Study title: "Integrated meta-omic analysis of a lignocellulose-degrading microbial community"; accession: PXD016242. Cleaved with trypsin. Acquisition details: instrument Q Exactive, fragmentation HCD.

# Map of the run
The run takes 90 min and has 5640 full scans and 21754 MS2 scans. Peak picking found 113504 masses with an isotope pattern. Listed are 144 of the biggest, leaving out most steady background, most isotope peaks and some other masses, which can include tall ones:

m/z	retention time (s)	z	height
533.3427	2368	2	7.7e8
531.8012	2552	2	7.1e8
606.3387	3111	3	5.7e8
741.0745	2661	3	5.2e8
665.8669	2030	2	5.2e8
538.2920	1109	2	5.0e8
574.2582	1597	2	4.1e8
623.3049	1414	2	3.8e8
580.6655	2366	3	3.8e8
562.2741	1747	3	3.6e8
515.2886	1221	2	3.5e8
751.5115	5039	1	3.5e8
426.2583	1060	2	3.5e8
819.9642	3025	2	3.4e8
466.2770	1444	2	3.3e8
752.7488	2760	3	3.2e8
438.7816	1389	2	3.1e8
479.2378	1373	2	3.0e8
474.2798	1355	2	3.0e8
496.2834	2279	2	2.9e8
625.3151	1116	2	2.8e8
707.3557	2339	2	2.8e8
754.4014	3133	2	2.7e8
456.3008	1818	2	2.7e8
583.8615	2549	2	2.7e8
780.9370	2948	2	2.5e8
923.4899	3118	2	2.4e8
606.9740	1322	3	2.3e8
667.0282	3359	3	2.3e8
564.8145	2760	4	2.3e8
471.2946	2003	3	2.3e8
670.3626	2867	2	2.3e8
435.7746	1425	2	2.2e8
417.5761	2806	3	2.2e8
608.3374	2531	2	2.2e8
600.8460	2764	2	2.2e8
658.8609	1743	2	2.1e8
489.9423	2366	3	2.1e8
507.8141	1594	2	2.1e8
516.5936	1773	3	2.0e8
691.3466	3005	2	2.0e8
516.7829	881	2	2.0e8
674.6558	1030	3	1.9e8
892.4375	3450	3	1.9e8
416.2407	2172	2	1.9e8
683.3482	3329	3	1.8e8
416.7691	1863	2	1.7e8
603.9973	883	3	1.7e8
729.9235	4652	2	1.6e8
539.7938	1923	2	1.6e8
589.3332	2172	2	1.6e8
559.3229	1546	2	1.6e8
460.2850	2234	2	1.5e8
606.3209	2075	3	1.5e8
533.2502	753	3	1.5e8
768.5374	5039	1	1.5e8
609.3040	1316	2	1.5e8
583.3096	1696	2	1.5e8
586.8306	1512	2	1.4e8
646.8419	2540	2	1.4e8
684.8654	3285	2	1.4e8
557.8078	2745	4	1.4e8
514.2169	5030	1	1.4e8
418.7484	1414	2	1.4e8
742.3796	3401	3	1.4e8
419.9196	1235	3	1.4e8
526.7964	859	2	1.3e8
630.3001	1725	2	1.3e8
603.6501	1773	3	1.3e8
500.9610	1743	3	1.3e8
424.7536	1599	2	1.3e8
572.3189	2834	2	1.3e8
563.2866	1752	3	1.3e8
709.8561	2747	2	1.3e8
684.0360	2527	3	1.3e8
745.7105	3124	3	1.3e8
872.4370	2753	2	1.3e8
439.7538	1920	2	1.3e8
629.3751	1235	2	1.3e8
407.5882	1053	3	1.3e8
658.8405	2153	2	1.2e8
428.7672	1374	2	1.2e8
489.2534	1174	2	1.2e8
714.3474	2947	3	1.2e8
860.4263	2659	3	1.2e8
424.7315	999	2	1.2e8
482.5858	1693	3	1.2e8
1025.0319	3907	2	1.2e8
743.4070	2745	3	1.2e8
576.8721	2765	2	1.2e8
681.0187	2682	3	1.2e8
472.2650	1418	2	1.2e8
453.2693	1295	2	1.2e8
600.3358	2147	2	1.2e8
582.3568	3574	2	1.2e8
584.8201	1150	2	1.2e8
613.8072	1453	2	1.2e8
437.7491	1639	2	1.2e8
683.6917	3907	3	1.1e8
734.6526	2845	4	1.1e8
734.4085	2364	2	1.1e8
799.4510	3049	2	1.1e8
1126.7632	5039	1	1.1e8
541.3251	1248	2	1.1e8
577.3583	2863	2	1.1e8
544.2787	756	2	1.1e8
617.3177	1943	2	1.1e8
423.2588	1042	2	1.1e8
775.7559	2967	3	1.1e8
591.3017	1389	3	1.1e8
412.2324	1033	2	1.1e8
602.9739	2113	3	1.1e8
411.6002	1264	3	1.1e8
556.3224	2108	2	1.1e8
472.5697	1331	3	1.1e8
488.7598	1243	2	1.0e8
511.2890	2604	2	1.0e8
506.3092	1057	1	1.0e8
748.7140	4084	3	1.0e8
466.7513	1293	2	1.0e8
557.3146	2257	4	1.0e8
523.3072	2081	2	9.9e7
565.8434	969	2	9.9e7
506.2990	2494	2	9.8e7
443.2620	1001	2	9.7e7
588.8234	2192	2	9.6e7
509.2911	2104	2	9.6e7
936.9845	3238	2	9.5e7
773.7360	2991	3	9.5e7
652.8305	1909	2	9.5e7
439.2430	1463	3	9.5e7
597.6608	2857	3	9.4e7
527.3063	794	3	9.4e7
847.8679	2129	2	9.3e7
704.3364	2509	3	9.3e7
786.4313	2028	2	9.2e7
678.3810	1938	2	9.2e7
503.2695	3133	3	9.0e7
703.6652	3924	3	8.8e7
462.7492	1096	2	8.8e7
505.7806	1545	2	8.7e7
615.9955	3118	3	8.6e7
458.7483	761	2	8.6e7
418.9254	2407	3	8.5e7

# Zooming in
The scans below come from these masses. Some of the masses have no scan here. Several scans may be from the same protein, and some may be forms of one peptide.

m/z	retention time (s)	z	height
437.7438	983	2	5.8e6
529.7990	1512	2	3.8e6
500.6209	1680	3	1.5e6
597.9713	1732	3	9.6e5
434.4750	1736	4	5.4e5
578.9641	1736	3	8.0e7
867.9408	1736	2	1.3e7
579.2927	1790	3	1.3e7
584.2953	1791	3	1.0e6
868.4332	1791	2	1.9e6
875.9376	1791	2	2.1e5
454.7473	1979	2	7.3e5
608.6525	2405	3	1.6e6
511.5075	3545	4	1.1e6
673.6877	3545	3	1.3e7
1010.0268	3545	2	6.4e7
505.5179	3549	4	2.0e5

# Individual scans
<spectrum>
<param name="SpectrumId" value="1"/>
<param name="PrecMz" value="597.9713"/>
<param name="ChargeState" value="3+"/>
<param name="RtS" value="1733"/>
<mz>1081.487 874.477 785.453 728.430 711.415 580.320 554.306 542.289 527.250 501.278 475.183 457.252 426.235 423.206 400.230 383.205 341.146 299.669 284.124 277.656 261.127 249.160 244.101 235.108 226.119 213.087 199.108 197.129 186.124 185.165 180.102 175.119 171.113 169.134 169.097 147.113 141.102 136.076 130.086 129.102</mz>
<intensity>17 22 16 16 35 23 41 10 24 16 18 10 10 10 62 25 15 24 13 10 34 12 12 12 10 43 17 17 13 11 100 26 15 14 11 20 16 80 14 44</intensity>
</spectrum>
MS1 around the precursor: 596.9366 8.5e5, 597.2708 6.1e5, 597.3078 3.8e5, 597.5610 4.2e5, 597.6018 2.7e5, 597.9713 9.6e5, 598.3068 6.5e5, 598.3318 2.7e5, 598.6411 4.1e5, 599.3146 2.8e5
Assigned peaks: 175.119: y1 +R, 400.230: y3 +PQ, 501.278: y4 +T, 299.669: y5^2+ +P, 711.415: y6 +I, 874.477: y7 +Y, 261.127: b2 +LM(+15.99), 1081.487: b8, 383.205: y3-17, 580.320: y5-18, 197.129: b2-64, 136.076: immonium Y
Ranking: {"LM(+15.99)EEVDK(+57.02)YIPTPQR": 0.45, "(+57.02)-LM(+15.99)EEVDKYIPTPQR": 0.05, "LM(+15.99)E(+57.02)EVDKYIPTPQR": 0.05, "LM(+15.99)EE(+57.02)VDKYIPTPQR": 0.05, "another sequence or form": 0.40}
From: Elongation factor Tu (tuf, A3DJ00, Acetivibrio thermocellus), if the peptide is right

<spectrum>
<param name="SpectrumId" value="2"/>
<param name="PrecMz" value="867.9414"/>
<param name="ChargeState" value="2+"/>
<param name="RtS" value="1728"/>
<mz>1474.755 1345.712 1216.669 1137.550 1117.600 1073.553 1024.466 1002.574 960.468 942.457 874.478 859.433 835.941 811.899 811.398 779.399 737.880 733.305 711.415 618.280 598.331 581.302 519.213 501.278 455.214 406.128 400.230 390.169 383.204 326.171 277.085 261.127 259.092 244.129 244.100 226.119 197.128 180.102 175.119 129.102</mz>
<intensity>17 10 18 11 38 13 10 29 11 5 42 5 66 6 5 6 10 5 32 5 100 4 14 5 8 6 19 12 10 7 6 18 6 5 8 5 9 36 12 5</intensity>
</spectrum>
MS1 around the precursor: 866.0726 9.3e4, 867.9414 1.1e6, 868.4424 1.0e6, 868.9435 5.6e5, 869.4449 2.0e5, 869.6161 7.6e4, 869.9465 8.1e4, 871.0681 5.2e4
Assigned peaks: 175.119: y1 +R, 400.230: y3 +PQ, 501.278: y4 +T, 598.331: y5 +P, 711.415: y6 +I, 874.478: y7 +Y, 1002.574: y8 +K, 1117.600: y9 +D, 1216.669: y10 +V, 1345.712: y11 +E, 1474.755: y12 +E, 737.880: y12^2+, 811.398: y13^2+ +M(+15.99), 261.127: b2 +LM(+15.99), 390.169: b3 +E, 519.213: b4 +E, 618.280: b5 +V, 733.305: b6 +D, 1024.466: b8 +KY, 1137.550: b9 +I, 383.204: y3-17, 581.302: y5-17, 779.399: y13-64^2+, 197.128: b2-64, 326.171: b3-64, 455.214: b4-64, 960.468: b8-64, 1073.553: b9-64, 835.941: p-64^2+, 859.433: p-17^2+, 226.119: int PQ, 244.129: int DK, 259.092: int EE, 277.085: int M(+15.99)E, 406.128: int M(+15.99)EE, 811.899: y13^2+ 13C
Ranking: {"LM(+15.99)EEVDKYIPTPQR": 0.99}
From: Elongation factor Tu (tuf, A3DJ00, Acetivibrio thermocellus)

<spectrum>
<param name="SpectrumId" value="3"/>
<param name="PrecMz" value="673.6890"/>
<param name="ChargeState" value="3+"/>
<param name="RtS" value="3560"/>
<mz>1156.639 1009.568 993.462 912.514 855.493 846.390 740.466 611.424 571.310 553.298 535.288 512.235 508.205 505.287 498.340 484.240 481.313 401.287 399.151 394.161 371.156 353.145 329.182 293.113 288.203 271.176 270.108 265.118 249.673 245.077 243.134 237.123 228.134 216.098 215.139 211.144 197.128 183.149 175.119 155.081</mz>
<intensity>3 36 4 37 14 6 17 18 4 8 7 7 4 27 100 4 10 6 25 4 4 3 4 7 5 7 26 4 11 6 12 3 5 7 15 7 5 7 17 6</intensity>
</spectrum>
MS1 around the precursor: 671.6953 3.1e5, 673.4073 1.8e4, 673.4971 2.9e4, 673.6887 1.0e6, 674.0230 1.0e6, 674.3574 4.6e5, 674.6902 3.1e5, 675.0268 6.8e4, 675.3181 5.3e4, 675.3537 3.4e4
Assigned peaks: 175.119: y1 +R, 288.203: y2 +I, 401.287: y3 +I, 498.340: y4 +P, 249.673: y4^2+, 611.424: y5 +I, 740.466: y6 +E, 855.493: y7 +D, 912.514: y8 +G, 1009.568: y9 +P, 505.287: y9^2+, 1156.639: y10 +F, 243.134: b2 +EL, 571.310: b5 +LNT, 271.176: y2-17, 481.313: y4-17, 553.298: b5-18, 846.390: b7-17, 993.462: b8-17, 215.139: a2, 155.081: int PG, 183.149: int IP-28, 211.144: int IP, 216.098: int NT, 228.134: int LN, 237.123: int TY-28, 245.077: int DE, 265.118: int TY, 270.108: int PGD, 293.113: int YE, 329.182: int LNT, 394.161: int TYE, 399.151: int PGDE, 508.205: int NTYE, 512.235: int PGDEI
Ranking: {"ELLNTYEFPGDEIPIIR": 0.99}
From: Elongation factor Tu (tuf, A3DJ00, Acetivibrio thermocellus)

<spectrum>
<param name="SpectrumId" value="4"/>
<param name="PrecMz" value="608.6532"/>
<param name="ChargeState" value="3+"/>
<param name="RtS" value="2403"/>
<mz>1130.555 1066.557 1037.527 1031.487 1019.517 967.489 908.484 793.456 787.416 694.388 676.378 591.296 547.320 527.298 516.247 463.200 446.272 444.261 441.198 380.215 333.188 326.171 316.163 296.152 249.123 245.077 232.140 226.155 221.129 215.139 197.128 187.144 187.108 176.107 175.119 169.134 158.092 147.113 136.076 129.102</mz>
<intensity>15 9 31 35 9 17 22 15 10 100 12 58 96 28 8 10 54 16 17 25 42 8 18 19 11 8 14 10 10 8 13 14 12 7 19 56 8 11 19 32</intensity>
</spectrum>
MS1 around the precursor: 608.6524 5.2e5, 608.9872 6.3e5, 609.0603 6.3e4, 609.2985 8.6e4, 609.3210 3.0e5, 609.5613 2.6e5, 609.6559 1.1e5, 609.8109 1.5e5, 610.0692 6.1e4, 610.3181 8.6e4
Assigned peaks: 175.119: y1 +R, 232.140: y2 +G, 333.188: y3 +T, 446.272: y4 +I, 547.320: y5 +T, 694.388: y6 +F, 793.456: y7 +V, 908.484: y8 +D, 1037.527: y9 +E, 226.155: b2 +KP, 444.261: b4 +FA, 591.296: b5 +M(+15.99), 296.152: b5^2+, 787.416: b7 +PV, 1031.487: b9 +ED, 516.247: b9^2+, 1130.555: b10 +V, 158.092: y1-17, 316.163: y3-17, 676.378: y6-18, 1019.517: y9-18, 527.298: b5-64, 967.489: b9-64, 1066.557: b10-64, 169.134: int PV-28, 187.144: int TI-28, 197.128: int PV, 215.139: int TI, 221.129: int FT-28, 245.077: int ED, 249.123: int FT, 326.171: int PVE, 441.198: int PVED, 463.200: int PFAM(+15.99)
Ranking: {"KPFAM(+15.99)PVEDVFTITGR": 0.99}
From: Elongation factor Tu (tuf, A3DJ00, Acetivibrio thermocellus)

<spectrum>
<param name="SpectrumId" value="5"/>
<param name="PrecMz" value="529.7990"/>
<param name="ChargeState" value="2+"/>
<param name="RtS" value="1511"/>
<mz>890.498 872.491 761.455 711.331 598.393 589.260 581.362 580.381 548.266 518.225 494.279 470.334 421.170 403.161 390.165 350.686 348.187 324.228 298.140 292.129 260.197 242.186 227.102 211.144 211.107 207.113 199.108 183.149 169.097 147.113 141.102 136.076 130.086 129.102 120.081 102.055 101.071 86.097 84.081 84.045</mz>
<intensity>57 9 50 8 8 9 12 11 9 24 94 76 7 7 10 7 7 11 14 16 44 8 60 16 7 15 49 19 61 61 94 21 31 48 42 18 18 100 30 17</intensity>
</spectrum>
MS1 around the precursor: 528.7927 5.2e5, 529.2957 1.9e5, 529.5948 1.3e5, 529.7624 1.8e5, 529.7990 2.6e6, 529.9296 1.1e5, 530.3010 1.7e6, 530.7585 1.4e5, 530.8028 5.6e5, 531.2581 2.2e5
Assigned peaks: 147.113: y1 +K, 260.197: y2 +L, 470.334: y4 +PI, 598.393: y5 +Q, 761.455: y6 +Y, 890.498: y7 +E, 494.279: y8^2+ +P, 169.097: b2 +AP, 298.140: b3 +E, 589.260: b5 +YQ, 129.102: y1-18, 130.086: y1-17, 242.186: y2-18, 581.362: y5-17, 872.491: y7-18, 141.102: a2, 183.149: int PI-28, 199.108: int PE-28, 211.144: int PI, 227.102: int PE, 292.129: int YQ, 324.228: int PIL, 390.165: int PEY, 403.161: int EYQ-18, 421.170: int EYQ, 518.225: int PEYQ, 84.045: immonium E-18, 84.081: immonium K-17, 86.097: immonium L/I, 101.071: immonium Q, 102.055: immonium E, 136.076: immonium Y
Ranking: {"APEYQPILK": 0.99}
From: Elongation factor Tu (tuf, A3DJ00, Acetivibrio thermocellus)

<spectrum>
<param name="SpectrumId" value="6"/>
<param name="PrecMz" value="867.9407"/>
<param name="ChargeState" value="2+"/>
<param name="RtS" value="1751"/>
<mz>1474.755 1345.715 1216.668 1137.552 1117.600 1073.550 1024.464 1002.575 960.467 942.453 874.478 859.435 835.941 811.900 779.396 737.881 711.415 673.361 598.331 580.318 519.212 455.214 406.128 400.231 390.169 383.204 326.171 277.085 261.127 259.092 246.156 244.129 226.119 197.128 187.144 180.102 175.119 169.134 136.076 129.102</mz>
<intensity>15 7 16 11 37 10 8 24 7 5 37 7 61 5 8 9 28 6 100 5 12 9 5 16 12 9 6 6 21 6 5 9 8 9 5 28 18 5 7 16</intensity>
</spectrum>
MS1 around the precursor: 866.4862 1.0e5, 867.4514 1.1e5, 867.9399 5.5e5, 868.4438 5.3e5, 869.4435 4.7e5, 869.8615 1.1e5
Same precursor as scan 2 and at about the same time. Recurring here: that scan's y6, y7, y8, y9, y10, y11, y12 and y12^2+.
Assigned peaks: 175.119: y1 +R, 400.231: y3 +PQ, 598.331: y5 +PT, 711.415: y6 +I, 874.478: y7 +Y, 1002.575: y8 +K, 1117.600: y9 +D, 1216.668: y10 +V, 1345.715: y11 +E, 673.361: y11^2+, 1474.755: y12 +E, 737.881: y12^2+, 261.127: b2 +LM(+15.99), 390.169: b3 +E, 519.212: b4 +E, 1024.464: b8, 1137.552: b9 +I, 383.204: y3-17, 580.318: y5-18, 197.128: b2-64, 326.171: b3-64, 455.214: b4-64, 960.467: b8-64, 1073.550: b9-64, 835.941: p-64^2+, 859.435: p-17^2+, 226.119: int PQ, 244.129: int DK, 259.092: int EE, 277.085: int M(+15.99)E, 406.128: int M(+15.99)EE, 136.076: immonium Y
Ranking: {"LM(+15.99)EEVDKYIPTPQR": 0.99}
From: Elongation factor Tu (tuf, A3DJ00, Acetivibrio thermocellus)

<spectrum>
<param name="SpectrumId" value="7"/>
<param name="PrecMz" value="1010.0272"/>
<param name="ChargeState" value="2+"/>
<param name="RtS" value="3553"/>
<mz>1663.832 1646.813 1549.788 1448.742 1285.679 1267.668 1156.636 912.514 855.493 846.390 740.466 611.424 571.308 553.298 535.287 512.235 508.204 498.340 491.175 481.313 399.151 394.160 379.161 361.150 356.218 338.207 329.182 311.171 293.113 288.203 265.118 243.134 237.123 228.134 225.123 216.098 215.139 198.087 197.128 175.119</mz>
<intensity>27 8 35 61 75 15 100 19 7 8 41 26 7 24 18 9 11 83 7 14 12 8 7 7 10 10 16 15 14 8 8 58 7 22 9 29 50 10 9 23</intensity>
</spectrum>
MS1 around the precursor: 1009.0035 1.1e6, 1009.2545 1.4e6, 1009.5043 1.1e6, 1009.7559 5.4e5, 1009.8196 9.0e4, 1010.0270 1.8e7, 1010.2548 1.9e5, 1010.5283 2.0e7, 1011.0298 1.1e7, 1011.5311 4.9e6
Same neutral mass as scan 3, in a different charge state and at about the same time. The peaks in common include that scan's y1, y2, y4, y5, y6, y7, y8 and y10.
Assigned peaks: 175.119: y1 +R, 288.203: y2 +I, 498.340: y4 +PI, 611.424: y5 +I, 740.466: y6 +E, 855.493: y7 +D, 912.514: y8 +G, 1156.636: y10 +FP, 1285.679: y11 +E, 1448.742: y12 +Y, 1549.788: y13 +T, 1663.832: y14 +N, 243.134: b2 +EL, 356.218: b3 +L, 571.308: b5 +NT, 481.313: y4-17, 1267.668: y11-18, 1646.813: y14-17, 225.123: b2-18, 338.207: b3-18, 553.298: b5-18, 846.390: b7-17, 215.139: a2, 198.087: int NT-18, 216.098: int NT, 228.134: int LN, 237.123: int TY-28, 265.118: int TY, 293.113: int YE, 311.171: int LNT-18, 329.182: int LNT, 361.150: int NTY-18, 379.161: int NTY, 394.160: int TYE, 399.151: int PGDE, 508.204: int NTYE, 512.235: int PGDEI
Ranking: {"ELLNTYEFPGDEIPIIR": 0.99}
From: Elongation factor Tu (tuf, A3DJ00, Acetivibrio thermocellus)

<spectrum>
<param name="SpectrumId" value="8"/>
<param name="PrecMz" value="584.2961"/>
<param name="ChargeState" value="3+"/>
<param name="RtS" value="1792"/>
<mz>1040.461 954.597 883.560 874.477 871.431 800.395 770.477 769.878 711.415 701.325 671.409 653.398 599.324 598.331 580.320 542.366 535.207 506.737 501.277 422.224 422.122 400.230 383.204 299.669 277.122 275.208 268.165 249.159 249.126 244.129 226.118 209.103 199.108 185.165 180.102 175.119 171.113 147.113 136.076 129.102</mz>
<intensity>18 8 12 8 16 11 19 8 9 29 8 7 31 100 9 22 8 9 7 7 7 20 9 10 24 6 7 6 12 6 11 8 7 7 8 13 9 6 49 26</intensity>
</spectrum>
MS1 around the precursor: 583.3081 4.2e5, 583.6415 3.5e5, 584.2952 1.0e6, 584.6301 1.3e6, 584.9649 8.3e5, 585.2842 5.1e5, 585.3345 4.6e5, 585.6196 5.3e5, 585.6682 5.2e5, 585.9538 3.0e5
Against scan 2, this peptide measures about 16.00 Da heavier. Recurring here: scan 2's y1, y3, y4, y5, y6 and y7. Moved by the same mass: that scan's b2 to 277.122, b4 to 535.207, b8 to 1040.461.
Assigned peaks: 175.119: y1 +R, 400.230: y3 +PQ, 501.277: y4 +T, 598.331: y5 +P, 299.669: y5^2+, 711.415: y6 +I, 874.477: y7 +Y, 277.122: b2 +LM(+31.99), 535.207: b4 +EE, 1040.461: b8, 383.204: y3-17, 580.320: y5-18, 249.126: a2, 171.113: int PT-28, 199.108: int PT, 226.118: int PQ, 244.129: int DK, 422.122: int M(+31.99)EE, 136.076: immonium Y
Ranking: {"LM(+31.99)EEVDKYIPTPQR": 0.90}
From: Elongation factor Tu (tuf, A3DJ00, Acetivibrio thermocellus)

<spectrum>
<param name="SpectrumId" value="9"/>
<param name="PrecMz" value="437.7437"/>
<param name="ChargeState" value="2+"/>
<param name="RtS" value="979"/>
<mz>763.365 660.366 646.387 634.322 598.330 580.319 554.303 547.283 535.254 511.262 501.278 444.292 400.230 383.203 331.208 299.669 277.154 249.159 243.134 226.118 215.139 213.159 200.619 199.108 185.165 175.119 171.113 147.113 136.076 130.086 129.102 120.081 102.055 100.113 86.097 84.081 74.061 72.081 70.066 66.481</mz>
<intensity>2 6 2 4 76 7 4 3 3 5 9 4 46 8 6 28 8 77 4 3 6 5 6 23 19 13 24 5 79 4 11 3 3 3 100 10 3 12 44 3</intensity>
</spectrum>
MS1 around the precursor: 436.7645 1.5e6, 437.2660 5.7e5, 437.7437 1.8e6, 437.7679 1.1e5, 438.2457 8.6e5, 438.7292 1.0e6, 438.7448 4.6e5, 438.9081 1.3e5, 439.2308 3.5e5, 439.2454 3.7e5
Against scan 6, this peptide measures about 860.39 Da lighter. Shared peaks include scan 6's y1, y3 and y5. Shifted by that mass: scan 6's b9 to 277.154 (b2 here).
Assigned peaks: 175.119: y1 +R, 400.230: y3 +PQ, 501.278: y4 +T, 598.330: y5 +P, 299.669: y5^2+, 277.154: b2 +YI, 383.203: y3-17, 580.319: y5-18, 554.303: b5-18, 249.159: a2, 171.113: int PT-28, 199.108: int PT, 226.118: int PQ, 70.066: immonium P, 74.061: immonium T, 86.097: immonium L/I, 136.076: immonium Y
Ranking: {"YIPTPQR": 0.90}
From: Elongation factor Tu (tuf, A3DJ00, Acetivibrio thermocellus)

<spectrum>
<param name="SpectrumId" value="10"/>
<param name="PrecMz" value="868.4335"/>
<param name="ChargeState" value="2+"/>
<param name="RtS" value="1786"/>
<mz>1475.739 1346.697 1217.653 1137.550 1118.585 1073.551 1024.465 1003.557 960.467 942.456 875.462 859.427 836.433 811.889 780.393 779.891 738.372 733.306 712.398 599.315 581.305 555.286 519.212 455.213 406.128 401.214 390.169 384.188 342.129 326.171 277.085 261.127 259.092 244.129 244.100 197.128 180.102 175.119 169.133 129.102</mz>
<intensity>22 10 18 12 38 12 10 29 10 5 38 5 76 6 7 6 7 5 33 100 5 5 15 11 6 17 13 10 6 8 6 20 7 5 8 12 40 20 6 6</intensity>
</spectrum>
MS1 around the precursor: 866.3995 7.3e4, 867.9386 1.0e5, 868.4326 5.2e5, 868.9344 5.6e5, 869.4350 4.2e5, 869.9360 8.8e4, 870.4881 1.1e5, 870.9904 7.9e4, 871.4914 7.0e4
Relative to scan 2, this peptide measures about 0.98 Da heavier. Recurring here: that scan's b2, b3, b4, b6, b8, b9 and y1. Shifted by that mass: scan 2's y3 to 401.214, y5 to 599.315, y6 to 712.398, y7 to 875.462, y8 to 1003.557.
Assigned peaks: 175.119: y1 +R, 401.214: y3 +PQ(+0.98), 599.315: y5 +PT, 712.398: y6 +I, 875.462: y7 +Y, 1003.557: y8 +K, 1118.585: y9 +D, 1217.653: y10 +V, 1346.697: y11 +E, 1475.739: y12 +E, 738.372: y12^2+, 811.889: y13^2+ +M(+15.99), 261.127: b2 +LM(+15.99), 390.169: b3 +E, 519.212: b4 +E, 733.306: b6 +VD, 1024.465: b8 +KY, 1137.550: b9 +I, 384.188: y3-17, 581.305: y5-18, 779.891: y13-64^2+, 197.128: b2-64, 326.171: b3-64, 455.213: b4-64, 960.467: b8-64, 1073.551: b9-64, 836.433: p-64^2+, 859.427: p-18^2+, 244.129: int DK, 259.092: int EE, 277.085: int M(+15.99)E, 406.128: int M(+15.99)EE, 780.393: y13-64^2+ 13C
Ranking: {"LM(+15.99)EEVDKYIPTPQ(+0.98)R": 0.95}
From: Elongation factor Tu (tuf, A3DJ00, Acetivibrio thermocellus)

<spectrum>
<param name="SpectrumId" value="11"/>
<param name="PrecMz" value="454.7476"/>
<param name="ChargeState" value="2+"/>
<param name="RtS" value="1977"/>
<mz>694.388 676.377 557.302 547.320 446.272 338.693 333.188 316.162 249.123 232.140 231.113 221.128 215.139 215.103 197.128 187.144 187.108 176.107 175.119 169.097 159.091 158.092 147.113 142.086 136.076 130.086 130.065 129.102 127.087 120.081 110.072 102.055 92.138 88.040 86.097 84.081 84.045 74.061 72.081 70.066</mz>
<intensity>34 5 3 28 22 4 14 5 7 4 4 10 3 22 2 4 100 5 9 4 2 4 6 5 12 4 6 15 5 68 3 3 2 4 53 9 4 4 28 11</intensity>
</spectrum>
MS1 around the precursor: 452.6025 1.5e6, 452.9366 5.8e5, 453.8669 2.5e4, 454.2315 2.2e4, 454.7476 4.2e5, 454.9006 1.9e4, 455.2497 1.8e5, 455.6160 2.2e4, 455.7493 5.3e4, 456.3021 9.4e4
Compared with scan 4, the neutral mass is about 915.46 Da lighter. The peaks in common include that scan's y1, y2, y3, y4, y5 and y6. Moved by the same mass: scan 4's b10 to 215.103 (b2 here).
Assigned peaks: 175.119: y1 +R, 232.140: y2 +G, 333.188: y3 +T, 446.272: y4 +I, 547.320: y5 +T, 694.388: y6 +F, 215.103: b2 +DV, 158.092: y1-17, 316.162: y3-17, 676.377: y6-18, 338.693: y6-18^2+, 88.040: a1, 187.108: a2, 187.144: int TI-28, 197.128: int TI-18, 215.139: int TI, 221.128: int FT-28, 231.113: int FT-18, 249.123: int FT, 72.081: immonium V, 74.061: immonium T, 86.097: immonium L/I, 120.081: immonium F
Ranking: {"DVFTITGR": 0.99}
From: Elongation factor Tu (tuf, A3DJ00, Acetivibrio thermocellus)

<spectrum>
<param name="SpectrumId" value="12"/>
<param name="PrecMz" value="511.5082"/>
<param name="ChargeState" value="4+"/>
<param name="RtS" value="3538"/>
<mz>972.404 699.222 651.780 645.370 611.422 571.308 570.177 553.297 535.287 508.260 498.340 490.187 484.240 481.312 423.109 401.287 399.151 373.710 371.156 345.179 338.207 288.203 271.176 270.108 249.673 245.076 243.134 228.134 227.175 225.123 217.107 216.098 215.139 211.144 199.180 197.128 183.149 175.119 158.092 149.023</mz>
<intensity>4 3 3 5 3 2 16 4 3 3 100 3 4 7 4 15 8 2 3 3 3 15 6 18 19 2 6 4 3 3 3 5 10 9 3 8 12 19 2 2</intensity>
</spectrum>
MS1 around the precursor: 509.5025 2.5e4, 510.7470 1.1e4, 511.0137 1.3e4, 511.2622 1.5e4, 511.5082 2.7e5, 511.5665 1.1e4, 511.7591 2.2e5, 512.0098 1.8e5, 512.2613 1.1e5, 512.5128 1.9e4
Assigned peaks: 175.119: y1 +R, 288.203: y2 +I, 401.287: y3 +I, 498.340: y4 +P, 249.673: y4^2+, 611.422: y5 +I, 243.134: b2 +EL, 571.308: b5 +LNT, 158.092: y1-17, 271.176: y2-17, 481.312: y4-17, 373.710: y6-18^2+, 508.260: y9-18^2+, 225.123: b2-18, 338.207: b3-18, 553.297: b5-18, 215.139: a2, 183.149: int IP-28, 199.180: int LL-28, 211.144: int IP, 216.098: int NT, 227.175: int LL, 228.134: int LN, 270.108: int PGD, 423.109: int PGDE(+23.96)
Ranking: {"ELLNTYEFPGDEIPIIR plus an aluminium ion in place of three protons (+23.958 Da), site not determined": 0.40, "another sequence or form": 0.60}
From: Elongation factor Tu (tuf, A3DJ00, Acetivibrio thermocellus), if the peptide is right

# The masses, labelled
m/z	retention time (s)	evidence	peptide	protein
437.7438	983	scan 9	YIPTPQR	tuf
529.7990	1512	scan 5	APEYQPILK	tuf
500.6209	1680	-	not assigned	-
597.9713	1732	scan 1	LM(+15.99)EEVDK(+57.02)YIPTPQR (only a guess)	tuf, if the peptide is right
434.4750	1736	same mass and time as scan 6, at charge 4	LM(+15.99)EEVDKYIPTPQR	tuf
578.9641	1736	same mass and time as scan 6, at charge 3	LM(+15.99)EEVDKYIPTPQR	tuf
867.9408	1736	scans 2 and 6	LM(+15.99)EEVDKYIPTPQR	tuf
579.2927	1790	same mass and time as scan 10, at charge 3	LM(+15.99)EEVDKYIPTPQ(+0.98)R	tuf
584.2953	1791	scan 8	LM(+31.99)EEVDKYIPTPQR	tuf
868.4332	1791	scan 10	LM(+15.99)EEVDKYIPTPQ(+0.98)R	tuf
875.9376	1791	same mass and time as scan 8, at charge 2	LM(+31.99)EEVDKYIPTPQR	tuf
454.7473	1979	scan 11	DVFTITGR	tuf
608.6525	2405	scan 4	KPFAM(+15.99)PVEDVFTITGR	tuf
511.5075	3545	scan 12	ELLNTYEFPGDEIPIIR with an aluminium ion in place of three protons (+23.958 Da) (unlocalised) (only a guess)	tuf, if the peptide is right
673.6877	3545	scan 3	ELLNTYEFPGDEIPIIR	tuf
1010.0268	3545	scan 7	ELLNTYEFPGDEIPIIR	tuf
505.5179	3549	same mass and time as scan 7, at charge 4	ELLNTYEFPGDEIPIIR	tuf

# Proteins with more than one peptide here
- Scans 2, 3, 4, 5, 6, 7, 8, 9, 10 and 11: 6 peptides of Elongation factor Tu (tuf, A3DJ00, Acetivibrio thermocellus). These scans cover residues 156-172, 188-210 and 214-229 of its 400 residues. Scans 1 and 12 may belong here too.